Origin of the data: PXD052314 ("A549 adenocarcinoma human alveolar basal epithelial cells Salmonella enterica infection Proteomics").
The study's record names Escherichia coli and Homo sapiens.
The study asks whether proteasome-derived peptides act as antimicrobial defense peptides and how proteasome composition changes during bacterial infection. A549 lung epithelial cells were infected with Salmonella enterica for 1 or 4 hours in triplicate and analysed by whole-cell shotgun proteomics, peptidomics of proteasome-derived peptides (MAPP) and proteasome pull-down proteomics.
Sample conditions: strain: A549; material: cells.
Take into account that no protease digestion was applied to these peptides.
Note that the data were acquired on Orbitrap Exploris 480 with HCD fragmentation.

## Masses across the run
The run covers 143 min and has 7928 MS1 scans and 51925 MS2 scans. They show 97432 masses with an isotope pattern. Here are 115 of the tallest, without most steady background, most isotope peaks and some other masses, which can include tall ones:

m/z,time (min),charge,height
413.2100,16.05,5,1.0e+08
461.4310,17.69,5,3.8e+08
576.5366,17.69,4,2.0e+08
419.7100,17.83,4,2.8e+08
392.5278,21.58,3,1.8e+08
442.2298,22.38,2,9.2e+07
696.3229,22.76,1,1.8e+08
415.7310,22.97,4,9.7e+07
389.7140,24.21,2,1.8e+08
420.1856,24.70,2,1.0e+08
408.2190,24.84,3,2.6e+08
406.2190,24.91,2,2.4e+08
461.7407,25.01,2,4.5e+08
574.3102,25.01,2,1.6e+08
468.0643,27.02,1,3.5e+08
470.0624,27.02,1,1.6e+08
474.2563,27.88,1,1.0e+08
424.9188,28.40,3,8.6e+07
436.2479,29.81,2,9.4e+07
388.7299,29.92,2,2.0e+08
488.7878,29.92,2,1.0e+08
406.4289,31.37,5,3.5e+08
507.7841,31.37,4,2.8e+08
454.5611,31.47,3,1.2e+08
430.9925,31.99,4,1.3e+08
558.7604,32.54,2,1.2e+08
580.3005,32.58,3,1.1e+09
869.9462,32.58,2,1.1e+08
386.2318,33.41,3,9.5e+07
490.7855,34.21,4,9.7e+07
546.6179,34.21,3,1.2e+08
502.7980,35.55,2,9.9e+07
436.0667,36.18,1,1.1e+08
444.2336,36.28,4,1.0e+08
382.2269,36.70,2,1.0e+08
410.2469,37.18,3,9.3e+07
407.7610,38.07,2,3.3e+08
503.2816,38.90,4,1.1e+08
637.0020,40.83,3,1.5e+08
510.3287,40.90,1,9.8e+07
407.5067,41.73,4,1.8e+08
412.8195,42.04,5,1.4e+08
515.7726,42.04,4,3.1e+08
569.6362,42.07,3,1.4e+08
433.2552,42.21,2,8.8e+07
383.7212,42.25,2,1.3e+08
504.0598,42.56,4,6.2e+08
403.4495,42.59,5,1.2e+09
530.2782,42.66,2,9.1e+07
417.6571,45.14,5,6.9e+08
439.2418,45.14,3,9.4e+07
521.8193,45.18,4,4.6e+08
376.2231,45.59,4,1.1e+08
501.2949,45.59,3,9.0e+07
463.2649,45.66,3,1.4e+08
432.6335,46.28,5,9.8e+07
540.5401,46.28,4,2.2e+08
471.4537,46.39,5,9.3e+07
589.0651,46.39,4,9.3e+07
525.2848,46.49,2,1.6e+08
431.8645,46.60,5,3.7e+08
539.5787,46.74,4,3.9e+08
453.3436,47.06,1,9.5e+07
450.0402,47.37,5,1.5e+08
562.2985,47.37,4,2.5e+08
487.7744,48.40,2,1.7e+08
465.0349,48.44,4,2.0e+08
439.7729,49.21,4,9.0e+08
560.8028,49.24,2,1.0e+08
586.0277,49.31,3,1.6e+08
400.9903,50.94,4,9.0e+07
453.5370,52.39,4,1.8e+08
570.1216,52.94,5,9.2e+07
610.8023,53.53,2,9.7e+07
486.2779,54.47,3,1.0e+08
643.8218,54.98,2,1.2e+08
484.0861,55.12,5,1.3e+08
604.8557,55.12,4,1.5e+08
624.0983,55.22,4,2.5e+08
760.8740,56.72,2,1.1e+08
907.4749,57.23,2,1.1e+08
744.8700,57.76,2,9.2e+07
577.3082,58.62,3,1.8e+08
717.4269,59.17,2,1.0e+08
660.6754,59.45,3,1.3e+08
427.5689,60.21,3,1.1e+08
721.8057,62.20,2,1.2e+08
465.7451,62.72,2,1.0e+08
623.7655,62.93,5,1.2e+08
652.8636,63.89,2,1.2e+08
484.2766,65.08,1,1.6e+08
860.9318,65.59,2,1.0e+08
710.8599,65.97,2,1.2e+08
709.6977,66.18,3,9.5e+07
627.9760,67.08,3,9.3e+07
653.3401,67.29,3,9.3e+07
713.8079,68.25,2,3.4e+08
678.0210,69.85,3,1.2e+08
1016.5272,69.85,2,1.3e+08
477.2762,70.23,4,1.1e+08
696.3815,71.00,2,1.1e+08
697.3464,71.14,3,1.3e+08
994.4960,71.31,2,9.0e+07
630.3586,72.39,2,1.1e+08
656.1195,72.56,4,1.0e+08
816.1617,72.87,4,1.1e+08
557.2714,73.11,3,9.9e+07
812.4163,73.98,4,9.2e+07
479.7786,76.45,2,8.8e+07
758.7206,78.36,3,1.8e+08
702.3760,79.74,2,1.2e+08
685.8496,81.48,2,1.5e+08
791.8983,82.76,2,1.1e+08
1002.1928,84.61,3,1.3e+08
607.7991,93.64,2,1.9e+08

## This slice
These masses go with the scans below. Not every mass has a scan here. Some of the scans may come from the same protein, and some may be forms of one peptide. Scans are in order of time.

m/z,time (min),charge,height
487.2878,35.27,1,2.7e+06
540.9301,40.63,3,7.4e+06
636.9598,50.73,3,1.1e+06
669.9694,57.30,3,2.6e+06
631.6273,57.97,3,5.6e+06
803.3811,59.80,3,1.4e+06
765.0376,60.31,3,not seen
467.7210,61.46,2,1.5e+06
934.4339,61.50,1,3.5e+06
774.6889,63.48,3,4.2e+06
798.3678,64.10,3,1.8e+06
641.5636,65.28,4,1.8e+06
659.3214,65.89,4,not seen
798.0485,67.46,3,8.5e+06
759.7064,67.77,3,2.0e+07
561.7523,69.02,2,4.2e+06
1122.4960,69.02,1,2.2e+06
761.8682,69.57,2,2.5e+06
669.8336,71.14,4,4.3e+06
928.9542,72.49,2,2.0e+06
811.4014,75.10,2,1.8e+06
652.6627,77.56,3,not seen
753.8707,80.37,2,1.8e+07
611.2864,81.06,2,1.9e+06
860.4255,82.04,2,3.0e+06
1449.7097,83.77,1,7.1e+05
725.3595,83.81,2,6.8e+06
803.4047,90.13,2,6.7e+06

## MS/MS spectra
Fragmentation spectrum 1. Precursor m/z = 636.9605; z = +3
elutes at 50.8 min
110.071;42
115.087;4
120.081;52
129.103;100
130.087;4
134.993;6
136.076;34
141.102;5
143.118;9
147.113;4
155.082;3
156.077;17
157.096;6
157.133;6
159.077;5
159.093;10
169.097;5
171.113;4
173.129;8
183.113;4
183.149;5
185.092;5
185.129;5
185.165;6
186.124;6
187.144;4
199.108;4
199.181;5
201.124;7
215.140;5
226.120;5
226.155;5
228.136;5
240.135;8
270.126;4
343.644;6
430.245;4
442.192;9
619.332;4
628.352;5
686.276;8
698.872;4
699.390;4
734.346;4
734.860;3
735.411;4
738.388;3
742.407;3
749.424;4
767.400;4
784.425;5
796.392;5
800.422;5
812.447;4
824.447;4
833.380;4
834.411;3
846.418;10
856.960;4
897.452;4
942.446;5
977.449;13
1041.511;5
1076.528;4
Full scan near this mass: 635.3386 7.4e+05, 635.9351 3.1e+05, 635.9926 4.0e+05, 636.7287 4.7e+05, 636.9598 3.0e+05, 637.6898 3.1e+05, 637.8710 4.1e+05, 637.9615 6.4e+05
Interpretation: PSADAPM[Oxidation]FVMGVNHEKY
Estimated probability: 90%
Protein: Glyceraldehyde-3-phosphate dehydrogenase (GAPDH, P04406)
Marked peaks: 110.071 = imm(H); 120.081 = imm(F); 136.076 = imm(Y); 157.096 = a_2; 185.092 = b_2; 228.136 = a_3; 442.192 = b_5; 686.276 = b_7; 734.346 = y_12++; 846.418 = y_7; 977.449 = y_8; 1076.528 = y_9

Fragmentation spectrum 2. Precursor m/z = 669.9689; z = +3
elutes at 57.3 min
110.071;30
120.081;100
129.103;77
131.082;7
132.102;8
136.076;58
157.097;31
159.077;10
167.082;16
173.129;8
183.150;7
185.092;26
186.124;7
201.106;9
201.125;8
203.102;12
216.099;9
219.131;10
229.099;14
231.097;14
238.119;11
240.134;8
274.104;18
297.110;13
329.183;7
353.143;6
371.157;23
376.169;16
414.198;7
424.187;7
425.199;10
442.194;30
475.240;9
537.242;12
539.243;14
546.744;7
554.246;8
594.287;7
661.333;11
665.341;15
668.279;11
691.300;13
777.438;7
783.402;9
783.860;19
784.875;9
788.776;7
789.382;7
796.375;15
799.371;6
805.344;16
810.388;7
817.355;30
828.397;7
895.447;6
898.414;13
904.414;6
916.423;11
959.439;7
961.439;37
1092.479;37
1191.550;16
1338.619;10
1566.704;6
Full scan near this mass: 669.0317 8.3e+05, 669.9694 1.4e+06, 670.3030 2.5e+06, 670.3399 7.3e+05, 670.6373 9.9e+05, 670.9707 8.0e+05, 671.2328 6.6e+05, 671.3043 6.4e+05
Relative to scan 1, this peptide measures about 99.03 Da heavier. Recurring here: scan 1's b_2 and b_5. Moved by the same mass, divided by the ion's charge: that scan's y_12++ to 783.860 (y_13++ here).
Interpretation: PSADAPMFVMGVNHEKYD
Estimated probability: 99%
Protein: Glyceraldehyde-3-phosphate dehydrogenase (GAPDH, P04406)
Marked peaks: 110.071 = imm(H); 120.081 = imm(F); 131.082 = int(SA-CO); 136.076 = imm(Y); 157.097 = a_2; 159.077 = int(SA); 167.082 = b_2-H2O; 185.092 = b_2; 201.106 = int(PM-CO); 229.099 = int(PM); 238.119 = b_3-H2O; 274.104 = int(SAD); 297.110 = y_2; 353.143 = b_4-H2O; 371.157 = b_4; 376.169 = int(PMF); 414.198 = a_5; 424.187 = b_5-H2O; 425.199 = y_3; 442.194 = b_5; 475.240 = int(PMFV); 539.243 = b_6; 546.744 = y_9++; 554.246 = y_4; 691.300 = y_5; 783.860 = y_13++; 805.344 = y_6; 817.355 = b_8; 898.414 = b_9-H2O; 904.414 = y_7; 916.423 = b_9; 961.439 = y_8; 1092.479 = y_9; 1191.550 = y_10; 1338.619 = y_11; 1566.704 = y_13

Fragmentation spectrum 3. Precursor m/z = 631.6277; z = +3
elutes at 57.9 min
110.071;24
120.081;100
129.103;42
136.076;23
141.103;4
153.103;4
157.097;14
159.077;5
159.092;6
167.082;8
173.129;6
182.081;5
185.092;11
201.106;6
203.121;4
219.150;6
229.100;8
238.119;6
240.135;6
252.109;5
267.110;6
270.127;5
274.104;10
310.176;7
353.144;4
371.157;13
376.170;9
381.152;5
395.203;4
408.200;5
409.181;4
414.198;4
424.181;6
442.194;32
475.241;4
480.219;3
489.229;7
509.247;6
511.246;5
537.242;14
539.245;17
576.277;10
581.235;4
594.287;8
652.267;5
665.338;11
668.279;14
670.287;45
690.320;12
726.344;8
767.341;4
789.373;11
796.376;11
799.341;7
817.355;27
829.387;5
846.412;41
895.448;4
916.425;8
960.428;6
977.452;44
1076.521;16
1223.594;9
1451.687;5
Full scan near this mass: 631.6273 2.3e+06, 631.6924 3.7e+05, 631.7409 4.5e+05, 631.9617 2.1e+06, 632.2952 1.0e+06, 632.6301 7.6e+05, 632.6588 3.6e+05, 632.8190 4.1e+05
Compared with scan 1, the neutral mass is about 16.00 Da lighter. The peaks in common include that scan's b_2, b_5, y_7, y_8 and y_9. Moved by the same mass, divided by the ion's charge: scan 1's b_7 to 670.287, y_12++ to 726.344.
Interpretation: PSADAPMFVMGVNHEKY
Estimated probability: 99%
Protein: Glyceraldehyde-3-phosphate dehydrogenase (GAPDH, P04406)
Marked peaks: 110.071 = imm(H); 120.081 = imm(F); 136.076 = imm(Y); 157.097 = a_2; 159.077 = int(SA); 167.082 = b_2-H2O; 182.081 = y_1; 185.092 = b_2; 201.106 = int(PM-CO); 229.100 = int(PM); 238.119 = b_3-H2O; 252.109 = int(NH); 267.110 = int(HE); 274.104 = int(SAD); 310.176 = y_2; 353.144 = b_4-H2O; 371.157 = b_4; 376.170 = int(PMF); 381.152 = int(NHE); 395.203 = y_6++; 408.200 = int(GVNH); 414.198 = a_5; 424.181 = b_5-H2O; 442.194 = b_5; 475.241 = int(PMFV); 480.219 = int(VNHE); 489.229 = y_8++; 509.247 = int(NHEK); 539.245 = b_6; 576.277 = y_4; 670.287 = b_7; 690.320 = y_5; 726.344 = y_12++; 799.341 = b_8-H2O; 817.355 = b_8; 829.387 = y_7-NH3; 846.412 = y_7; 916.425 = b_9; 960.428 = y_8-NH3; 977.452 = y_8; 1076.521 = y_9; 1223.594 = y_10; 1451.687 = y_12

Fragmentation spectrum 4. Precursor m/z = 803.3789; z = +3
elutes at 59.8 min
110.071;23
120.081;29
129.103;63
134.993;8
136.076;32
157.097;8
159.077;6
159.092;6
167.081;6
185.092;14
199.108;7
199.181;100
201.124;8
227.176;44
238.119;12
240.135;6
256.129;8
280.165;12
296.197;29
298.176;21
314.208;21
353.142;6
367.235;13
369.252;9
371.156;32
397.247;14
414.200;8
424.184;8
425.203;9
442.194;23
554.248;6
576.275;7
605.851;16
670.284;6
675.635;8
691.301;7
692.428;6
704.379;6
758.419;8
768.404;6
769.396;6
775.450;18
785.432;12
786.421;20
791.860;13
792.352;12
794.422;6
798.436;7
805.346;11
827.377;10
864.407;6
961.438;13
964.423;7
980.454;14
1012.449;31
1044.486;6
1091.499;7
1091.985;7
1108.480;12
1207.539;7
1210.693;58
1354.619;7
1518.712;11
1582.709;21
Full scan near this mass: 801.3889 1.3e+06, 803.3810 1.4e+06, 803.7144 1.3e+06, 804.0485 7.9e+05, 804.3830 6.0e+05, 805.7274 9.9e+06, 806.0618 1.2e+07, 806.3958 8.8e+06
Compared with scan 2, this peptide measures about 400.23 Da heavier. The peaks in common include that scan's y_3, y_4, y_5, y_6 and y_8.
Interpretation: IISAPSADAPMFVM[Oxidation]GVNHEKYD
Estimated probability: 99%
Protein: Glyceraldehyde-3-phosphate dehydrogenase (GAPDH, P04406)
Marked peaks: 110.071 = imm(H); 120.081 = imm(F); 129.103 = int(GV-CO); 136.076 = imm(Y); 157.097 = int(GV); 159.077 = int(SA); 167.081 = int(PS-H2O); 185.092 = int(PS); 199.181 = a_2; 201.124 = int(IS); 227.176 = b_2; 238.119 = int(SAP-H2O); 256.129 = int(SAP); 296.197 = b_3-H2O; 314.208 = b_3; 367.235 = b_4-H2O; 371.156 = int(PSAD); 425.203 = y_3; 442.194 = int(PSADA); 554.248 = y_4; 691.301 = y_5; 791.860 = y_13++; 805.346 = y_6; 827.377 = y_14++; 961.438 = y_8; 980.454 = y_18-CH4SO++; 1012.449 = y_18++; 1091.499 = y_20++; 1108.480 = y_9; 1207.539 = y_10; 1354.619 = y_11; 1518.712 = y_13-CH4SO; 1582.709 = y_13

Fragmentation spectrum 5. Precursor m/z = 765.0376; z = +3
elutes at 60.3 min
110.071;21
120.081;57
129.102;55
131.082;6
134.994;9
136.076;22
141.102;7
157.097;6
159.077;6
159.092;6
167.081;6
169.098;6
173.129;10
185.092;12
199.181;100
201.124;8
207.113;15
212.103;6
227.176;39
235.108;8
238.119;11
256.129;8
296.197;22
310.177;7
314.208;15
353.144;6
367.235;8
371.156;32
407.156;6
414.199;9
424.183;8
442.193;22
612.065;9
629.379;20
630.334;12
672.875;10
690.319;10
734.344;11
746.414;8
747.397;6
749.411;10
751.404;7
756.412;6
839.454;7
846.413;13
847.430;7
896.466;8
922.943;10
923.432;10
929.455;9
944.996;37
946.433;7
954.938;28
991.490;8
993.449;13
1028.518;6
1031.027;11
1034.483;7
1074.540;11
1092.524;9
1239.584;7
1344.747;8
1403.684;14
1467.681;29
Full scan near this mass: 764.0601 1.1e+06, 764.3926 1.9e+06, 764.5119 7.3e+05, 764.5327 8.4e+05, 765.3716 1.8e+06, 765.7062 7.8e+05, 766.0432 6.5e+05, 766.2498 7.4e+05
Compared with scan 4, the neutral mass is about 115.02 Da lighter. The peaks in common include that scan's b_2 and b_3. Moved by the same mass: that scan's y_3 to 310.177 (y_2 here), y_6 to 690.319 (y_5 here), y_8 to 846.413 (y_7 here), y_9 to 993.449 (y_8 here), y_10 to 1092.524 (y_9 here).
Interpretation: IISAPSADAPMFVM[Oxidation]GVNHEKY
Estimated probability: 99%
Protein: Glyceraldehyde-3-phosphate dehydrogenase (GAPDH, P04406)
Marked peaks: 110.071 = imm(H); 120.081 = imm(F); 129.102 = int(GV-CO); 131.082 = int(SA-CO); 136.076 = imm(Y); 141.102 = int(AP-CO); 157.097 = int(GV); 159.077 = int(SA); 167.081 = int(PS-H2O); 169.098 = int(AP); 173.129 = int(IS-CO); 185.092 = int(PS); 199.181 = a_2; 201.124 = int(IS); 227.176 = b_2; 238.119 = int(SAP-H2O); 256.129 = int(SAP); 296.197 = b_3-H2O; 310.177 = y_2; 314.208 = b_3; 367.235 = b_4-H2O; 371.156 = int(PSAD); 442.193 = int(PSADA); 690.319 = y_5; 734.344 = y_12++; 846.413 = y_7; 922.943 = y_17-CH4SO++; 929.455 = y_8-CH4SO; 946.433 = y_17-NH3++; 954.938 = y_17++; 993.449 = y_8; 1028.518 = y_9-CH4SO; 1092.524 = y_9; 1239.584 = y_10; 1403.684 = y_12-CH4SO; 1467.681 = y_12

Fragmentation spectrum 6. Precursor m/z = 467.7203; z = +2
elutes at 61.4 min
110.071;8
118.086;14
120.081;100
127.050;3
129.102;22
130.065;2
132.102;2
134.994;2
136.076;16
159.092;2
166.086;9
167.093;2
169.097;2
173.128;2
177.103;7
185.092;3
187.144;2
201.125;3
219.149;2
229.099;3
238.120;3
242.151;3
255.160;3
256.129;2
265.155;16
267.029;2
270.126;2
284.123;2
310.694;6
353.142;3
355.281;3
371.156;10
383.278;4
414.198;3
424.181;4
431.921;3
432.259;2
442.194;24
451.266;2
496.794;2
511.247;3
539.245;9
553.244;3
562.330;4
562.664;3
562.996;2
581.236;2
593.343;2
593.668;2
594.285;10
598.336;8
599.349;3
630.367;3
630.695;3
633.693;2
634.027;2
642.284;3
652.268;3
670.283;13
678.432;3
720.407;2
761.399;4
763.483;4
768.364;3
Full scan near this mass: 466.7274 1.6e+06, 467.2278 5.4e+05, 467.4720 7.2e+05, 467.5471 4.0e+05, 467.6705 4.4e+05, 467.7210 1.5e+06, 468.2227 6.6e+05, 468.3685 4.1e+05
Relative to scan 3, the neutral mass is about 958.44 Da lighter. Shared peaks include scan 3's b_2, b_4, b_5, b_6 and b_7. Moved by the same mass: that scan's y_9 to 118.086 (y_1 here), y_10 to 265.155 (y_2 here).
Interpretation: PSADAPMFV
Estimated probability: 99%
Protein: Glyceraldehyde-3-phosphate dehydrogenase (GAPDH, P04406)
Marked peaks: 118.086 = y_1; 120.081 = imm(F); 169.097 = int(AP); 185.092 = b_2; 229.099 = int(PM); 238.120 = b_3-H2O; 256.129 = b_3; 265.155 = y_2; 284.123 = int(DAP); 353.142 = b_4-H2O; 371.156 = b_4; 414.198 = a_5; 424.181 = b_5-H2O; 442.194 = b_5; 539.245 = b_6; 670.283 = b_7

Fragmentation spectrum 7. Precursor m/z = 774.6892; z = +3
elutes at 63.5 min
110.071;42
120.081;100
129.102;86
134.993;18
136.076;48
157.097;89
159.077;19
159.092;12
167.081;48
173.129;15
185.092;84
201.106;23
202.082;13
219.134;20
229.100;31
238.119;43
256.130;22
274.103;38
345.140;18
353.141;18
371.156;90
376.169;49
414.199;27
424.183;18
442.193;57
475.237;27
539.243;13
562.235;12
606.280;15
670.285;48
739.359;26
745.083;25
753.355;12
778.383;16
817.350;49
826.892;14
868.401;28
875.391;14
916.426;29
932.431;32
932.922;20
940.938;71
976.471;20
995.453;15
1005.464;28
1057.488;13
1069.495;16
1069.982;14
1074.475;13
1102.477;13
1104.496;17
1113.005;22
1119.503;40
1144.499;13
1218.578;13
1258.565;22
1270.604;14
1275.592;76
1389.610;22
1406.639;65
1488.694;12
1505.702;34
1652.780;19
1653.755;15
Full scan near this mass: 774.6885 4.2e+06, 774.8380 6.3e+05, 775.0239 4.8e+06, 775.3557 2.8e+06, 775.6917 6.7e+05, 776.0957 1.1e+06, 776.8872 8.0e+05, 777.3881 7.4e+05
Compared with scan 2, this peptide measures about 314.16 Da heavier. The peaks in common include scan 2's b_2, b_4, b_5, b_6, b_8 and b_9. Shifted by that mass: that scan's y_3 to 739.359 (y_6 here), y_4 to 868.401 (y_7 here), y_5 to 1005.464 (y_8 here), y_6 to 1119.503 (y_9 here), y_7 to 1218.578 (y_10 here).
Interpretation: PSADAPMFVMGVNHEKYDNSL
Estimated probability: 99%
Protein: Glyceraldehyde-3-phosphate dehydrogenase (GAPDH, P04406)
Marked peaks: 110.071 = imm(H); 120.081 = imm(F); 136.076 = imm(Y); 157.097 = a_2; 159.077 = int(SA); 167.081 = b_2-H2O; 185.092 = b_2; 201.106 = int(PM-CO); 202.082 = int(NS); 219.134 = y_2; 229.100 = int(PM); 238.119 = b_3-H2O; 256.130 = b_3; 274.103 = int(SAD); 345.140 = int(SADA); 353.141 = b_4-H2O; 371.156 = b_4; 376.169 = int(PMF); 414.199 = a_5; 424.183 = b_5-H2O; 442.193 = b_5; 475.237 = int(PMFV); 539.243 = b_6; 606.280 = int(PMFVM); 670.285 = b_7; 739.359 = y_6; 753.355 = y_13++; 817.350 = b_8; 826.892 = y_14++; 868.401 = y_7; 916.426 = b_9; 932.431 = y_16-NH3++; 940.938 = y_16++; 976.471 = y_17++; 995.453 = b_18++; 1005.464 = y_8; 1069.495 = y_19++; 1102.477 = y_9-NH3; 1104.496 = b_11; 1113.005 = y_20++; 1119.503 = y_9; 1218.578 = y_10; 1258.565 = y_11-NH3; 1275.592 = y_11; 1389.610 = y_12-NH3; 1406.639 = y_12; 1488.694 = y_13-NH3; 1505.702 = y_13; 1652.780 = y_14

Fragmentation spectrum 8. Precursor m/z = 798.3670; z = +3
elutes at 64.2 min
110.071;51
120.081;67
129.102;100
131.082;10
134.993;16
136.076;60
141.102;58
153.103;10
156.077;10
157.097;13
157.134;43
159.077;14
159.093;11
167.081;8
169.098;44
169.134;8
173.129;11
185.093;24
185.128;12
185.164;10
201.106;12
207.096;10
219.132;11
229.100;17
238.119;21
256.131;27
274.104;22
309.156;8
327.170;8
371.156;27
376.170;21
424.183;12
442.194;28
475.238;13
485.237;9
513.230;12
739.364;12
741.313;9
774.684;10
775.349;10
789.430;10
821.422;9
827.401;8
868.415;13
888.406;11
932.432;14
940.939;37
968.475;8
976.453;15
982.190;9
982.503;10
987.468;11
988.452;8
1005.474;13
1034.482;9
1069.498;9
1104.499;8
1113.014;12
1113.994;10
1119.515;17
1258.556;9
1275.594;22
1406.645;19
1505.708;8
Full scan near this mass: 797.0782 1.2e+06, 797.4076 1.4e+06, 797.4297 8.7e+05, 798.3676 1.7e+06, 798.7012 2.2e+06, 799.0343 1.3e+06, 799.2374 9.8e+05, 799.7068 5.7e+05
Against scan 7, the neutral mass is about 71.03 Da heavier. The peaks in common include scan 7's y_9, y_11, y_12, y_13, y_16++, y_17++, y_19++ and y_20++. Shifted by that mass: that scan's b_2 to 256.131 (b_3 here), b_3 to 327.170 (b_4 here), b_4 to 442.194 (b_5 here), b_5 to 513.230 (b_6 here), b_7 to 741.313 (b_8 here).
Interpretation: APSADAPMFVMGVNHEKYDNSL
Estimated probability: 99%
Protein: Glyceraldehyde-3-phosphate dehydrogenase (GAPDH, P04406)
Marked peaks: 110.071 = imm(H); 120.081 = imm(F); 129.102 = int(GV-CO); 131.082 = int(SA-CO); 136.076 = imm(Y); 141.102 = a_2; 157.097 = int(GV); 159.077 = int(SA); 167.081 = int(PS-H2O); 169.098 = b_2; 185.093 = int(PS); 201.106 = int(PM-CO); 219.132 = y_2; 229.100 = int(PM); 238.119 = b_3-H2O; 256.131 = b_3; 274.104 = int(SAD); 309.156 = b_4-H2O; 327.170 = b_4; 371.156 = int(PSAD); 376.170 = int(PMF); 424.183 = b_5-H2O; 442.194 = b_5; 475.238 = int(PMFV); 485.237 = a_6; 513.230 = b_6; 739.364 = y_6; 741.313 = b_8; 868.415 = y_7; 888.406 = b_9; 932.432 = y_16-NH3++; 940.939 = y_16++; 976.453 = y_17++; 987.468 = b_10; 988.452 = y_8-NH3; 1005.474 = y_8; 1069.498 = y_19++; 1104.499 = y_20-NH3++; 1113.014 = y_20++; 1119.515 = y_9; 1258.556 = y_11-NH3; 1275.594 = y_11; 1406.645 = y_12; 1505.708 = y_13

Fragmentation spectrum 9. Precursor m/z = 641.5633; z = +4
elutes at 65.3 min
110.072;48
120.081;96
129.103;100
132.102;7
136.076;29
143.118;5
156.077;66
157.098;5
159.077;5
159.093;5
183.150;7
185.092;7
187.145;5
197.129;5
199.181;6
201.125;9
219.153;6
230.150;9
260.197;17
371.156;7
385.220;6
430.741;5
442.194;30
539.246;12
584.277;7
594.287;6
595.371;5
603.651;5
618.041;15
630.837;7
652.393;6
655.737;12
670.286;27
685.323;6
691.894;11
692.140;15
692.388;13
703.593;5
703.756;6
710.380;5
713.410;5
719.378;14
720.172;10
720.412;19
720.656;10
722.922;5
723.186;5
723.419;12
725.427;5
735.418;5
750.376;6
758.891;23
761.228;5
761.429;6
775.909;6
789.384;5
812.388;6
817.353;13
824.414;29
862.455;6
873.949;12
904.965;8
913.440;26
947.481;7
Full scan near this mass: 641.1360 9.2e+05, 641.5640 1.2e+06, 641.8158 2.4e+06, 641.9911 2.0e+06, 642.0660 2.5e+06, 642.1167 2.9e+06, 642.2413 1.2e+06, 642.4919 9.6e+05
Against scan 7, the neutral mass is about 241.18 Da heavier. Shared peaks include scan 7's b_2, b_4, b_5, b_6, b_7 and b_8. Shifted by that mass, divided by the ion's charge: scan 7's y_13++ to 873.949 (y_15++ here), y_14++ to 947.481 (y_16++ here).
Interpretation: PSADAPMFVMGVNHEKYDNSLKI
Estimated probability: 99%
Protein: Glyceraldehyde-3-phosphate dehydrogenase (GAPDH, P04406)
Marked peaks: 110.072 = imm(H); 120.081 = imm(F); 132.102 = y_1; 136.076 = imm(Y); 157.098 = a_2; 159.077 = int(SA); 185.092 = b_2; 187.145 = y_3++; 201.125 = int(SL); 260.197 = y_2; 371.156 = b_4; 442.194 = b_5; 539.246 = b_6; 670.286 = b_7; 750.376 = y_13-NH3++; 758.891 = y_13++; 817.353 = b_8; 824.414 = y_14++; 873.949 = y_15++; 947.481 = y_16++

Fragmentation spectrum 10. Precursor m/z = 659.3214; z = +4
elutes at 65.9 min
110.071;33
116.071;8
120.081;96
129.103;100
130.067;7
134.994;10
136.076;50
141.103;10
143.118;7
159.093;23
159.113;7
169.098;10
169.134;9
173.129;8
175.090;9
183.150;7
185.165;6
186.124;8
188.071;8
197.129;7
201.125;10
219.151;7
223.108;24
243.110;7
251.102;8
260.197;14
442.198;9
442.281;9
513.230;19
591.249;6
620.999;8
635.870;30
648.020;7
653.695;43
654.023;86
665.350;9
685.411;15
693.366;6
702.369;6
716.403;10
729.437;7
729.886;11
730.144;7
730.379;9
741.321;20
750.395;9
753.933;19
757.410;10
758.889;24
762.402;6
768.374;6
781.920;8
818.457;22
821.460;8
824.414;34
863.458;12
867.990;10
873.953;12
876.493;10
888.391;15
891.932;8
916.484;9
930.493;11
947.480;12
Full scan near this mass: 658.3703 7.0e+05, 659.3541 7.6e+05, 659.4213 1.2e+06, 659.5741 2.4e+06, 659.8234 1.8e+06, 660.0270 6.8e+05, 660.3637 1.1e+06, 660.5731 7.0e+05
Compared with scan 9, this peptide measures about 71.03 Da heavier. Recurring here: scan 9's y_2, y_13++, y_14++, y_15++ and y_16++. Moved by the same mass: that scan's b_4 to 442.198 (b_5 here), b_5 to 513.230 (b_6 here), b_7 to 741.321 (b_8 here), b_8 to 888.391 (b_9 here).
Interpretation: APSADAPMFVMGVNHEKYDNSLKI
Estimated probability: 90%
Protein: Glyceraldehyde-3-phosphate dehydrogenase (GAPDH, P04406)
Marked peaks: 110.071 = imm(H); 120.081 = imm(F); 136.076 = imm(Y); 141.103 = a_2; 169.098 = b_2; 260.197 = y_2; 442.198 = b_5; 513.230 = b_6; 730.379 = y_12++; 741.321 = b_8; 758.889 = y_13++; 824.414 = y_14++; 873.953 = y_15++; 888.391 = b_9; 891.932 = b_17++; 947.480 = y_16++

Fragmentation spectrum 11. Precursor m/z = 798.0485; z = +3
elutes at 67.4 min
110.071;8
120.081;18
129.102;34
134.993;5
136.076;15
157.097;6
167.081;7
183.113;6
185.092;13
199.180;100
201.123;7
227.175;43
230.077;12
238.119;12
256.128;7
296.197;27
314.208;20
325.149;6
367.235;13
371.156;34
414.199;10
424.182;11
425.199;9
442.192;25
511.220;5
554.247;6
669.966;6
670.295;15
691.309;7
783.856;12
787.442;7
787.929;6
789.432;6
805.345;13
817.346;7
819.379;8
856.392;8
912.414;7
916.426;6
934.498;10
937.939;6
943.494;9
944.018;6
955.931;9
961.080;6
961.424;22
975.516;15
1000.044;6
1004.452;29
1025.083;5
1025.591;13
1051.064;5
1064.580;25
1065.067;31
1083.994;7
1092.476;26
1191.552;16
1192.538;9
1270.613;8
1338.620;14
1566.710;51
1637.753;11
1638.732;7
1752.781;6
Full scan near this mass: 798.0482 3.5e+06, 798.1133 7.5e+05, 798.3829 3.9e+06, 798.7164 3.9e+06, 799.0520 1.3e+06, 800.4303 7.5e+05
Relative to scan 4, the neutral mass is about 15.99 Da lighter. Shared peaks include that scan's b_2, b_3, y_3, y_4, y_5, y_6 and y_8. Shifted by that mass, divided by the ion's charge: that scan's y_9 to 1092.476, y_10 to 1191.552, y_11 to 1338.620, y_13 to 1566.710, y_13++ to 783.856.
Interpretation: IISAPSADAPMFVMGVNHEKYD
Estimated probability: 99%
Protein: Glyceraldehyde-3-phosphate dehydrogenase (GAPDH, P04406)
Marked peaks: 110.071 = imm(H); 120.081 = imm(F); 129.102 = int(GV-CO); 136.076 = imm(Y); 157.097 = int(GV); 167.081 = int(PS-H2O); 183.113 = int(IS-H2O); 185.092 = int(PS); 199.180 = a_2; 201.123 = int(IS); 227.175 = b_2; 238.119 = int(SAP-H2O); 256.128 = int(SAP); 296.197 = b_3-H2O; 314.208 = b_3; 367.235 = b_4-H2O; 371.156 = int(PSAD); 425.199 = y_3; 442.192 = int(PSADA); 554.247 = y_4; 691.309 = y_5; 783.856 = y_13++; 805.345 = y_6; 819.379 = y_14++; 912.414 = y_16++; 955.931 = y_17++; 961.424 = y_8; 1004.452 = y_18++; 1092.476 = y_9; 1191.552 = y_10; 1338.620 = y_11; 1566.710 = y_13; 1637.753 = y_14; 1752.781 = y_15

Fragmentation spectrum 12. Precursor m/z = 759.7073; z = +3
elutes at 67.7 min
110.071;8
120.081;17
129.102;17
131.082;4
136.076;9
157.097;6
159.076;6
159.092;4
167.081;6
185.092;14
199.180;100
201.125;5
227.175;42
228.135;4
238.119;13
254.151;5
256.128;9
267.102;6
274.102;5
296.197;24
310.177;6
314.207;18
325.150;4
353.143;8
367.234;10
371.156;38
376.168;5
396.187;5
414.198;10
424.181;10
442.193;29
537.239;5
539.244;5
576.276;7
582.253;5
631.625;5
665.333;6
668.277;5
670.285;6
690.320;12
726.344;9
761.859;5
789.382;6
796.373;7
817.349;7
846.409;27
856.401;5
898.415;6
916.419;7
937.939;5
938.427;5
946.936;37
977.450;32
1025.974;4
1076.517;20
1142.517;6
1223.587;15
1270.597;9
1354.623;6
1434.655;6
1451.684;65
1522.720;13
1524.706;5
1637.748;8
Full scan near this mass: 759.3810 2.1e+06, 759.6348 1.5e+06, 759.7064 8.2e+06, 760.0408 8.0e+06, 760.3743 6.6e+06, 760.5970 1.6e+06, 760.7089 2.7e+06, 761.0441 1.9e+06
Against scan 5, this peptide measures about 15.99 Da lighter. The peaks in common include scan 5's b_2, b_3, y_2, y_5 and y_7. Shifted by that mass, divided by the ion's charge: scan 5's y_8 to 977.450, y_9 to 1076.517, y_10 to 1223.587, y_12 to 1451.684, y_12++ to 726.344.
Interpretation: IISAPSADAPMFVMGVNHEKY
Estimated probability: 99%
Protein: Glyceraldehyde-3-phosphate dehydrogenase (GAPDH, P04406)
Marked peaks: 110.071 = imm(H); 120.081 = imm(F); 129.102 = int(GV-CO); 131.082 = int(SA-CO); 136.076 = imm(Y); 157.097 = int(GV); 159.076 = int(SA); 167.081 = int(PS-H2O); 185.092 = int(PS); 199.180 = a_2; 201.125 = int(IS); 227.175 = b_2; 238.119 = int(SAP-H2O); 256.128 = int(SAP); 274.102 = int(SAD); 296.197 = b_3-H2O; 310.177 = y_2; 314.207 = b_3; 367.234 = b_4-H2O; 371.156 = int(PSAD); 376.168 = int(PMF); 442.193 = int(PSADA); 539.244 = int(PSADAP); 576.276 = y_4; 690.320 = y_5; 726.344 = y_12++; 761.859 = y_13++; 789.382 = y_6; 846.409 = y_7; 898.415 = y_16++; 937.939 = y_17-H2O++; 938.427 = y_17-NH3++; 946.936 = y_17++; 977.450 = y_8; 1025.974 = y_19++; 1076.517 = y_9; 1223.587 = y_10; 1354.623 = y_11; 1434.655 = y_12-NH3; 1451.684 = y_12; 1522.720 = y_13; 1637.748 = y_14

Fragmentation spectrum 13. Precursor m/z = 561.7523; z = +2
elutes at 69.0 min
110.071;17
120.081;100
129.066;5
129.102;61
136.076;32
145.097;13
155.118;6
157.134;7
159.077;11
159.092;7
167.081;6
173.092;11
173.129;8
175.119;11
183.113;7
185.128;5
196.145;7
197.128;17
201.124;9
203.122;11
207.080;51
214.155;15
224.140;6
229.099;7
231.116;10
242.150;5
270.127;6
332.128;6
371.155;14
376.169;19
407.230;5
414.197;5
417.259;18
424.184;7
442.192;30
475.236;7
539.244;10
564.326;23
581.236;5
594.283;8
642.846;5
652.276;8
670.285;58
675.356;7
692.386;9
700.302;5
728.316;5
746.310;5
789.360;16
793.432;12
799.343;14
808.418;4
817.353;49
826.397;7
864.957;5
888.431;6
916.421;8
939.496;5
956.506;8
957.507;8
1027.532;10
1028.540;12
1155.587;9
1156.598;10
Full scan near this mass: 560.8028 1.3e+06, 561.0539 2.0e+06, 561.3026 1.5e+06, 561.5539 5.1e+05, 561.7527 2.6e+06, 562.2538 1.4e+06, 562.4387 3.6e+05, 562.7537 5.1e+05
Against scan 6, this peptide measures about 188.06 Da heavier. The peaks in common include scan 6's b_4, b_5, b_6 and b_7.
Interpretation: PSADAPMFVMG
Estimated probability: 99%
Protein: Glyceraldehyde-3-phosphate dehydrogenase (GAPDH, P04406)
Marked peaks: 120.081 = imm(F); 167.081 = b_2-H2O; 207.080 = y_2; 371.155 = b_4; 376.169 = int(PMF); 414.197 = a_5; 424.184 = b_5-H2O; 442.192 = b_5; 475.236 = int(PMFV); 539.244 = b_6; 652.276 = b_7-H2O; 670.285 = b_7; 789.360 = a_8; 799.343 = b_8-H2O; 817.353 = b_8; 888.431 = a_9; 916.421 = b_9
Probable co-eluting peptide: QLVTALCDIKQAYTQFGGKR, charge 4, m/z 560.80; its peaks: 175.119 = y_1; 242.150 = b_2; 417.259 = y_4; 564.326 = y_5; 692.386 = y_6; 793.432 = y_7; 957.507 = b_9; 1027.532 = y_9; 1155.587 = y_10

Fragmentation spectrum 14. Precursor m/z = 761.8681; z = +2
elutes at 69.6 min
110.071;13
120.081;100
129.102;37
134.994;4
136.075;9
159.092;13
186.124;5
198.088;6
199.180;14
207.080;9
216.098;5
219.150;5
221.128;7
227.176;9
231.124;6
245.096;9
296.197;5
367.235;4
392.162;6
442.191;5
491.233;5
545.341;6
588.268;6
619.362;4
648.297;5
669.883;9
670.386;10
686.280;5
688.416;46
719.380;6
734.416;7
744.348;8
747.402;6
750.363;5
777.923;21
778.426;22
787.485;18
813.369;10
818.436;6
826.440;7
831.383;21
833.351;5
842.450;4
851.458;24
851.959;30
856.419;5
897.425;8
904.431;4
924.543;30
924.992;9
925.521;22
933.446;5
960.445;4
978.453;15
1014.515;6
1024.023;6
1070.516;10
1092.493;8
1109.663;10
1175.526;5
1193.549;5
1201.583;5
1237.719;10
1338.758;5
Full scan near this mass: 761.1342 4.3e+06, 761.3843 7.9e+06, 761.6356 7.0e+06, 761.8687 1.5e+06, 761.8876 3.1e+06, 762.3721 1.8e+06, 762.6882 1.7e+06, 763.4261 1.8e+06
Interpretation: IISAPSADAPM[Oxidation]FVMG
Estimated probability: 85%
Protein: Glyceraldehyde-3-phosphate dehydrogenase (GAPDH, P04406)
Marked peaks: 120.081 = imm(F); 199.180 = a_2; 207.080 = y_2; 227.176 = b_2; 296.197 = b_3-H2O; 367.235 = b_4-H2O; 392.162 = int(PM[Oxidation]F); 442.191 = int(PSADA); 491.233 = int(PM[Oxidation]FV); 826.440 = b_9; 1070.516 = b_11

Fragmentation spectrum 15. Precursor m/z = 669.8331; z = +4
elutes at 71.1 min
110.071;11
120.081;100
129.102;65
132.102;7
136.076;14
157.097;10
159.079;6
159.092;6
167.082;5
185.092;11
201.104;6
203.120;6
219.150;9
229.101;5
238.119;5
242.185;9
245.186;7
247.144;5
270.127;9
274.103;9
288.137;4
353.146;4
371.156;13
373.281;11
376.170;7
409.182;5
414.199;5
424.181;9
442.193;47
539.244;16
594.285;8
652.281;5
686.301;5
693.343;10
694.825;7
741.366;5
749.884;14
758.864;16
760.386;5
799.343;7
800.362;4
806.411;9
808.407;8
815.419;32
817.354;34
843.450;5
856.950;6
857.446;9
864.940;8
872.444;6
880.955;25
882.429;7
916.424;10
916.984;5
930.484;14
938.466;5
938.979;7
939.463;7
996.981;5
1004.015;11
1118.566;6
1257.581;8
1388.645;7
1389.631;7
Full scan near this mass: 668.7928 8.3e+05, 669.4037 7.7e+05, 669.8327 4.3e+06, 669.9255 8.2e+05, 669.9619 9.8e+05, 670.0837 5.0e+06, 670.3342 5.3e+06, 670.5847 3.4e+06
Against scan 9, this peptide measures about 113.08 Da heavier. Recurring here: scan 9's b_2, b_4, b_5, b_6, b_8 and y_1. Moved by the same mass, divided by the ion's charge: scan 9's y_2 to 373.281 (y_3 here), y_14++ to 880.955 (y_15++ here), y_15++ to 930.484 (y_16++ here), y_16++ to 1004.015 (y_17++ here).
Interpretation: PSADAPMFVMGVNHEKYDNSLKII
Estimated probability: 90%
Protein: Glyceraldehyde-3-phosphate dehydrogenase (GAPDH, P04406)
Marked peaks: 110.071 = imm(H); 120.081 = imm(F); 132.102 = y_1; 136.076 = imm(Y); 157.097 = a_2; 167.082 = b_2-H2O; 185.092 = b_2; 201.104 = int(PM-CO); 219.150 = int(FV-CO); 229.101 = int(PM); 238.119 = b_3-H2O; 242.185 = int(LK); 245.186 = y_2; 247.144 = int(FV); 274.103 = int(SAD); 288.137 = int(VMG); 353.146 = b_4-H2O; 371.156 = b_4; 373.281 = y_3; 376.170 = int(PMF); 414.199 = a_5; 424.181 = b_5-H2O; 442.193 = b_5; 539.244 = b_6; 652.281 = b_7-H2O; 799.343 = b_8-H2O; 817.354 = b_8; 872.444 = y_15-NH3++; 880.955 = y_15++; 916.424 = b_9; 930.484 = y_16++; 1004.015 = y_17++

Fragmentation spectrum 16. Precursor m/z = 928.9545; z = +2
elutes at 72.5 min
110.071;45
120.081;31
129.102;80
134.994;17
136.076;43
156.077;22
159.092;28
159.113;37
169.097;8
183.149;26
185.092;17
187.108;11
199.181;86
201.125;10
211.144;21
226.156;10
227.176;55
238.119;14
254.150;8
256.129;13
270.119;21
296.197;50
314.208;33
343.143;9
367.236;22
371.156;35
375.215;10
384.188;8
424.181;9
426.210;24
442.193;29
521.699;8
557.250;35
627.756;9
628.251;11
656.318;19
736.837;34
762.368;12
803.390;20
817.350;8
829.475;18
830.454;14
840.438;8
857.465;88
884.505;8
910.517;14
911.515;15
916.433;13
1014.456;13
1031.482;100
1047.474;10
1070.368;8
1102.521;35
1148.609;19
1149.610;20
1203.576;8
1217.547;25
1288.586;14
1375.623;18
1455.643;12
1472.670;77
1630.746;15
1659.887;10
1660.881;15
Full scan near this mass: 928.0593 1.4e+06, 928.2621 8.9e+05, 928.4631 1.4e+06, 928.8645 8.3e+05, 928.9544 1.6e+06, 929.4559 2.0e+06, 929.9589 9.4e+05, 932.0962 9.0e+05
Relative to scan 12, the neutral mass is about 420.21 Da lighter. The peaks in common include that scan's b_2 and b_3. Moved by the same mass: that scan's y_5 to 270.119 (y_2 here), y_7 to 426.210 (y_4 here), y_8 to 557.250 (y_5 here), y_9 to 656.318 (y_6 here), y_10 to 803.390 (y_7 here).
Interpretation: IISAPSADAPMFVMGVNH
Estimated probability: 99%
Protein: Glyceraldehyde-3-phosphate dehydrogenase (GAPDH, P04406)
Marked peaks: 110.071 = imm(H); 120.081 = imm(F); 156.077 = y_1; 169.097 = int(AP); 185.092 = int(PS); 199.181 = a_2; 201.125 = int(IS); 227.176 = b_2; 238.119 = int(SAP-H2O); 256.129 = int(SAP); 270.119 = y_2; 296.197 = b_3-H2O; 314.208 = b_3; 367.236 = b_4-H2O; 371.156 = int(PSAD); 426.210 = y_4; 442.193 = int(PSADA); 557.250 = y_5; 656.318 = y_6; 736.837 = y_14++; 803.390 = y_7; 1014.456 = y_9-NH3; 1031.482 = y_9; 1102.521 = y_10; 1217.547 = y_11; 1288.586 = y_12; 1375.623 = y_13; 1455.643 = y_14-NH3; 1472.670 = y_14; 1630.746 = y_16

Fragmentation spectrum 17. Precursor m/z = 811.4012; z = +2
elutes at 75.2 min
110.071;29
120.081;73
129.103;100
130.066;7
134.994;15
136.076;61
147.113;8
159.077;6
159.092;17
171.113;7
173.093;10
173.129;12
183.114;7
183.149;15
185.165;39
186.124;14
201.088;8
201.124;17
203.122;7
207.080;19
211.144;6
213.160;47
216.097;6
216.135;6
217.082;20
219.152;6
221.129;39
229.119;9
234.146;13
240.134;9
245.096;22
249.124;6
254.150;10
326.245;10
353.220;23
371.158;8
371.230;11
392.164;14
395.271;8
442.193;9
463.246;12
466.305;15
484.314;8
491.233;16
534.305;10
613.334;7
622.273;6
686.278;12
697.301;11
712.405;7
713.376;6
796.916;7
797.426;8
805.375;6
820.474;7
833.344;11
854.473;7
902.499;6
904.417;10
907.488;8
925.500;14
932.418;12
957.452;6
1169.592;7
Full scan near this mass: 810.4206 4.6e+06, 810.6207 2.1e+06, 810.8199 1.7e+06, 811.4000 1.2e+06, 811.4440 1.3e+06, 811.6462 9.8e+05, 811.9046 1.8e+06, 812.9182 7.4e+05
Relative to scan 14, this peptide measures about 99.07 Da heavier. The peaks in common include scan 14's y_2. Moved by the same mass: that scan's b_2 to 326.245 (b_3 here), b_9 to 925.500 (b_10 here), b_11 to 1169.592 (b_12 here).
Interpretation: VIISAPSADAPM[Oxidation]FVMG
Estimated probability: 90%
Protein: Glyceraldehyde-3-phosphate dehydrogenase (GAPDH, P04406)
Marked peaks: 120.081 = imm(F); 185.165 = a_2; 207.080 = y_2; 213.160 = b_2; 326.245 = b_3; 371.158 = int(PSAD); 392.164 = int(PM[Oxidation]F); 395.271 = b_4-H2O; 442.193 = int(PSADA); 466.305 = b_5-H2O; 484.314 = b_5; 491.233 = int(PM[Oxidation]FV); 622.273 = int(PM[Oxidation]FVM); 697.301 = y_6; 854.473 = b_9; 907.488 = b_10-H2O; 925.500 = b_10; 1169.592 = b_12

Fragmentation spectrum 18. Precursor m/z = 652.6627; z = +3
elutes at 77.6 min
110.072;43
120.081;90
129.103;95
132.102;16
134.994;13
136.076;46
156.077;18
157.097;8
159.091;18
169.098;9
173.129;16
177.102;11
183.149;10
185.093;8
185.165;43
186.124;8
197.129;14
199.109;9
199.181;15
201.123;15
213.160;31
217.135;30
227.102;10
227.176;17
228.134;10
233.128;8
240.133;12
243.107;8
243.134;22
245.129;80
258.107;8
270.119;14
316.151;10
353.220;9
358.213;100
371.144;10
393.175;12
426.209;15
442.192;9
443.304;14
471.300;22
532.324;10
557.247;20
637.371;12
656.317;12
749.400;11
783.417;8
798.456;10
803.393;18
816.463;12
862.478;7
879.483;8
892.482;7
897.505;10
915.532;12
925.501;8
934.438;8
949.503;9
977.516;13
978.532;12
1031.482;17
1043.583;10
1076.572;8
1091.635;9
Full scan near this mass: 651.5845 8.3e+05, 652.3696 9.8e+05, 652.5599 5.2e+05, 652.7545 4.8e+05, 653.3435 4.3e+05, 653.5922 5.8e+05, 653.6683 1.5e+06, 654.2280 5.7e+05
Against scan 16, this peptide measures about 99.07 Da heavier. Recurring here: that scan's y_1, y_2, y_4, y_5, y_6, y_7 and y_9.
Interpretation: VIISAPSADAPMFVMGVNH
Estimated probability: 99%
Protein: Glyceraldehyde-3-phosphate dehydrogenase (GAPDH, P04406)
Marked peaks: 110.072 = imm(H); 120.081 = imm(F); 156.077 = y_1; 185.165 = a_2; 213.160 = b_2; 258.107 = int(ADA); 270.119 = y_2; 426.209 = y_4; 442.192 = int(PSADA); 557.247 = y_5; 656.317 = y_6; 803.393 = y_7; 897.505 = a_10; 925.501 = b_10; 934.438 = y_8; 1031.482 = y_9

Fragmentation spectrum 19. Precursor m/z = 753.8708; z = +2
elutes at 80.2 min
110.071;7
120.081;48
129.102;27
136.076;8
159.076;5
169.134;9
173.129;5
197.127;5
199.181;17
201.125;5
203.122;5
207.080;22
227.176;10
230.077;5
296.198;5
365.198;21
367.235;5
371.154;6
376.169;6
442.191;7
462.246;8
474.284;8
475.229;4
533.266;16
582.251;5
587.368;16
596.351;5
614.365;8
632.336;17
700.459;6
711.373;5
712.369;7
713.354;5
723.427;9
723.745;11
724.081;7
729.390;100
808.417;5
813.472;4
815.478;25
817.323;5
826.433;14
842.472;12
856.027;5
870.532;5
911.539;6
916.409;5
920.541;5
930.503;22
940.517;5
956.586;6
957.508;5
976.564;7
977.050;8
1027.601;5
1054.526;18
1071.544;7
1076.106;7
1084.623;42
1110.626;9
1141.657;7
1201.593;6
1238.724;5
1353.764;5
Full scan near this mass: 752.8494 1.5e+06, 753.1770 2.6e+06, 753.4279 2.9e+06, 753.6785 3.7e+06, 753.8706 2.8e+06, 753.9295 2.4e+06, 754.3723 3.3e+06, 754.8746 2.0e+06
Relative to scan 14, this peptide measures about 15.99 Da lighter. The peaks in common include that scan's b_2, b_9 and y_2. Shifted by that mass: scan 14's b_11 to 1054.526.
Interpretation: IISAPSADAPMFVMG
Estimated probability: 90%
Protein: Glyceraldehyde-3-phosphate dehydrogenase (GAPDH, P04406)
Marked peaks: 120.081 = imm(F); 199.181 = a_2; 207.080 = y_2; 227.176 = b_2; 296.198 = b_3-H2O; 367.235 = b_4-H2O; 371.154 = int(PSAD); 376.169 = int(PMF); 442.191 = int(PSADA); 808.417 = b_9-H2O; 826.433 = b_9; 1054.526 = b_11; 1201.593 = b_12

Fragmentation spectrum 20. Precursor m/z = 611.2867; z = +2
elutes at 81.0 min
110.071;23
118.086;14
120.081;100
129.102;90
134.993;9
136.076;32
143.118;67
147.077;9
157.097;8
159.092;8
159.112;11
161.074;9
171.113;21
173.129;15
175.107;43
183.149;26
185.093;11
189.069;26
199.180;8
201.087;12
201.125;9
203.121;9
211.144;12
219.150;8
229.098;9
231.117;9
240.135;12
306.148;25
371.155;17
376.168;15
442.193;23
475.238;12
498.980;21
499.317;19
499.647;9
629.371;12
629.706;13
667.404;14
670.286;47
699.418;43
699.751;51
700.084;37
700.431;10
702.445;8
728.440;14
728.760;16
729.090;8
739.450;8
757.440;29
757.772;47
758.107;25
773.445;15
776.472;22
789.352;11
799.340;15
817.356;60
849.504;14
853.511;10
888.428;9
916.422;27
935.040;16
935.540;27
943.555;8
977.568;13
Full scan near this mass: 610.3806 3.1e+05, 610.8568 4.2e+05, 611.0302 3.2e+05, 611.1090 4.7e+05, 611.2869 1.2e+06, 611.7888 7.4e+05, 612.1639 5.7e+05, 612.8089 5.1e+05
Compared with scan 13, the neutral mass is about 99.07 Da heavier. Recurring here: scan 13's b_4, b_5, b_7, b_8 and b_9. Moved by the same mass: scan 13's y_2 to 306.148 (y_3 here).
Interpretation: PSADAPMFVMGV
Estimated probability: 99%
Protein: Glyceraldehyde-3-phosphate dehydrogenase (GAPDH, P04406)
Marked peaks: 118.086 = y_1; 120.081 = imm(F); 157.097 = a_2; 175.107 = y_2; 185.093 = b_2; 306.148 = y_3; 371.155 = b_4; 376.168 = int(PMF); 442.193 = b_5; 475.238 = int(PMFV); 670.286 = b_7; 799.340 = b_8-H2O; 817.356 = b_8; 888.428 = a_9; 916.422 = b_9

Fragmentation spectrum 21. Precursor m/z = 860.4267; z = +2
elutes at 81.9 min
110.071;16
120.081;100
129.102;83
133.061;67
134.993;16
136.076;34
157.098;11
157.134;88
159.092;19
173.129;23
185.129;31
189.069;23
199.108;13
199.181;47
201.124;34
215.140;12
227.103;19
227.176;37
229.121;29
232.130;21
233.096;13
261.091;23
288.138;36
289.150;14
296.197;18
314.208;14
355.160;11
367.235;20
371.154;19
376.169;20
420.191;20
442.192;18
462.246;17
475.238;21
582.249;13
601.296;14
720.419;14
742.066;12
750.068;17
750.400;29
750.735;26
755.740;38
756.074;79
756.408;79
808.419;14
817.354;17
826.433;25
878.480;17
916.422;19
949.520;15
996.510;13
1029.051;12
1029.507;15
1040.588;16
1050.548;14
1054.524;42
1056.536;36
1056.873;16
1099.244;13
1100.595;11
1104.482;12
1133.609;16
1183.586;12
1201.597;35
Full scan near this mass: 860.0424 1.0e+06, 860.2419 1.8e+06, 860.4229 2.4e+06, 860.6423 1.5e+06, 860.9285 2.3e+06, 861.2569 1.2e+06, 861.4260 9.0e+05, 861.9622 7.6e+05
Against scan 16, this peptide measures about 137.06 Da lighter. Recurring here: scan 16's b_2 and b_3. Shifted by that mass: that scan's y_2 to 133.061 (y_1 here), y_4 to 289.150 (y_3 here), y_5 to 420.191 (y_4 here).
Interpretation: IISAPSADAPMFVMGVN
Estimated probability: 99%
Protein: Glyceraldehyde-3-phosphate dehydrogenase (GAPDH, P04406)
Marked peaks: 120.081 = imm(F); 133.061 = y_1; 199.181 = a_2; 227.176 = b_2; 232.130 = y_2; 288.138 = int(VMG); 289.150 = y_3; 296.197 = b_3-H2O; 314.208 = b_3; 355.160 = int(ADAP); 367.235 = b_4-H2O; 371.154 = int(PSAD); 376.169 = int(PMF); 420.191 = y_4; 442.192 = int(PSADA); 475.238 = int(PMFV); 808.419 = b_9-H2O; 826.433 = b_9; 1054.524 = b_11; 1183.586 = b_12-H2O; 1201.597 = b_12

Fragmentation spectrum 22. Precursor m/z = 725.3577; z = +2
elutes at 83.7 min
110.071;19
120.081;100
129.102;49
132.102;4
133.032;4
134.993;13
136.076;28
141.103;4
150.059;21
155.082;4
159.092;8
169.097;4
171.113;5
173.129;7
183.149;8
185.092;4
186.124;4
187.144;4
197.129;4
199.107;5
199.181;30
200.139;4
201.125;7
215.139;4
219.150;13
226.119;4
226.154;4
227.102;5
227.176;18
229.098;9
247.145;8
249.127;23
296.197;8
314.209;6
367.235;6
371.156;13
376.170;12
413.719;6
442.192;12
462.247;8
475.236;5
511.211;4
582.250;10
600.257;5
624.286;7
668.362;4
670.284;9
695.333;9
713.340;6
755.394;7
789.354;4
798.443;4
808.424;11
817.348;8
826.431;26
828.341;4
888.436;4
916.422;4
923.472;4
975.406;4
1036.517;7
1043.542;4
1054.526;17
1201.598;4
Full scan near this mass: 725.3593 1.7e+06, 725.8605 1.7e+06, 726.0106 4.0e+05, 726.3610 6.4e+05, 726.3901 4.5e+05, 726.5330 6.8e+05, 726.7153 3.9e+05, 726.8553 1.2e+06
Against scan 19, this peptide measures about 57.03 Da lighter. The peaks in common include scan 19's b_2, b_9, b_11 and b_12. Moved by the same mass: scan 19's y_2 to 150.059 (y_1 here).
Interpretation: IISAPSADAPMFVM
Estimated probability: 99%
Protein: Glyceraldehyde-3-phosphate dehydrogenase (GAPDH, P04406)
Marked peaks: 120.081 = imm(F); 141.103 = int(AP-CO); 150.059 = y_1; 169.097 = int(AP); 173.129 = int(IS-CO); 185.092 = int(PS); 199.181 = a_2; 201.125 = int(IS); 219.150 = int(FV-CO); 227.176 = b_2; 247.145 = int(FV); 249.127 = y_2; 296.197 = b_3-H2O; 314.209 = b_3; 367.235 = b_4-H2O; 371.156 = int(PSAD); 376.170 = int(PMF); 442.192 = int(PSADA); 475.236 = int(PMFV); 624.286 = y_5; 695.333 = y_6; 755.394 = b_8; 808.424 = b_9-H2O; 826.431 = b_9; 1036.517 = b_11-H2O; 1054.526 = b_11; 1201.598 = b_12

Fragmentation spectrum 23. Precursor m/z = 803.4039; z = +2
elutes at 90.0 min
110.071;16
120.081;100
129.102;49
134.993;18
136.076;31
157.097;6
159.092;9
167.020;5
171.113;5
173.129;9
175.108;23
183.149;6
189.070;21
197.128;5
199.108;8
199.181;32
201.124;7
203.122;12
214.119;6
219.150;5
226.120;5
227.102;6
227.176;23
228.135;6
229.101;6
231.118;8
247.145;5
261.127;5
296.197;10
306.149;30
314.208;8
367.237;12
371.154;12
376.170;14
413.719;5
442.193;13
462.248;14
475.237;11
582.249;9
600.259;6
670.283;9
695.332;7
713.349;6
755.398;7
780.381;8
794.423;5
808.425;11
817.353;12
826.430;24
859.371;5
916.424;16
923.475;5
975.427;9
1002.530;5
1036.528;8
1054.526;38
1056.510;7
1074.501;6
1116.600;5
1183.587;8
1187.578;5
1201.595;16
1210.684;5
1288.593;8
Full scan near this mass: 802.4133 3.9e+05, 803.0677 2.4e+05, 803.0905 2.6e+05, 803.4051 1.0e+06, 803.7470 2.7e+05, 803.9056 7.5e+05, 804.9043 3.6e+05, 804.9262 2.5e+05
Relative to scan 19, the neutral mass is about 99.07 Da heavier. Recurring here: scan 19's b_2, b_9, b_11 and b_12. Shifted by that mass: scan 19's y_2 to 306.149 (y_3 here).
Interpretation: IISAPSADAPMFVMGV
Estimated probability: 99%
Protein: Glyceraldehyde-3-phosphate dehydrogenase (GAPDH, P04406)
Marked peaks: 120.081 = imm(F); 157.097 = y_2-H2O; 173.129 = int(IS-CO); 175.108 = y_2; 189.070 = int(MG); 199.181 = a_2; 201.124 = int(IS); 203.122 = int(VM-CO); 219.150 = int(FV-CO); 227.176 = b_2; 229.101 = int(PM); 231.118 = int(VM); 247.145 = int(FV); 296.197 = b_3-H2O; 306.149 = y_3; 314.208 = b_3; 367.237 = b_4-H2O; 371.154 = int(PSAD); 376.170 = int(PMF); 442.193 = int(PSADA); 475.237 = int(PMFV); 755.398 = b_8; 780.381 = y_7; 808.425 = b_9-H2O; 826.430 = b_9; 923.475 = b_10; 1054.526 = b_11; 1183.587 = b_12-H2O; 1201.595 = b_12

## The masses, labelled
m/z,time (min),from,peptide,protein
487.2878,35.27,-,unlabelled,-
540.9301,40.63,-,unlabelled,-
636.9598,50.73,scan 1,PSADAPM[Oxidation]FVMGVNHEKY,GAPDH
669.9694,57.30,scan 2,PSADAPMFVMGVNHEKYD,GAPDH
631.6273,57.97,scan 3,PSADAPMFVMGVNHEKY,GAPDH
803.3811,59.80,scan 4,IISAPSADAPMFVM[Oxidation]GVNHEKYD,GAPDH
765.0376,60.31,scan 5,IISAPSADAPMFVM[Oxidation]GVNHEKY,GAPDH
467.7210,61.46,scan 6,PSADAPMFV,GAPDH
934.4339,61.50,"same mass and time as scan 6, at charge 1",PSADAPMFV,GAPDH
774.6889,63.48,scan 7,PSADAPMFVMGVNHEKYDNSL,GAPDH
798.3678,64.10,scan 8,APSADAPMFVMGVNHEKYDNSL,GAPDH
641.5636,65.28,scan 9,PSADAPMFVMGVNHEKYDNSLKI,GAPDH
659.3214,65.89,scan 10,APSADAPMFVMGVNHEKYDNSLKI,GAPDH
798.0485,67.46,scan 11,IISAPSADAPMFVMGVNHEKYD,GAPDH
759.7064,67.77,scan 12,IISAPSADAPMFVMGVNHEKY,GAPDH
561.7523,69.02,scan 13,PSADAPMFVMG,GAPDH
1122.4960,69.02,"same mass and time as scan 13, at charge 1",PSADAPMFVMG,GAPDH
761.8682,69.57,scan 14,IISAPSADAPM[Oxidation]FVMG,GAPDH
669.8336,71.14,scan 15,PSADAPMFVMGVNHEKYDNSLKII,GAPDH
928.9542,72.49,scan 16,IISAPSADAPMFVMGVNH,GAPDH
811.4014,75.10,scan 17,VIISAPSADAPM[Oxidation]FVMG,GAPDH
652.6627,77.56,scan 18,VIISAPSADAPMFVMGVNH,GAPDH
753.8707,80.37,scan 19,IISAPSADAPMFVMG,GAPDH
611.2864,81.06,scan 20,PSADAPMFVMGV,GAPDH
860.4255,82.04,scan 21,IISAPSADAPMFVMGVN,GAPDH
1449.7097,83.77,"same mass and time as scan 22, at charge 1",IISAPSADAPMFVM,GAPDH
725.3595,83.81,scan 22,IISAPSADAPMFVM,GAPDH
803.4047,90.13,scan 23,IISAPSADAPMFVMGV,GAPDH

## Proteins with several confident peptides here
- Scans 1, 2, 3, 4, 5, 6, 7, 8, 9, 10, 11, 12, 13, 14, 15, 16, 17, 18, 19, 20, 21, 22 and 23: 19 peptides of Glyceraldehyde-3-phosphate dehydrogenase (GAPDH, P04406). These scans cover residues 119-147 of its 335 residues.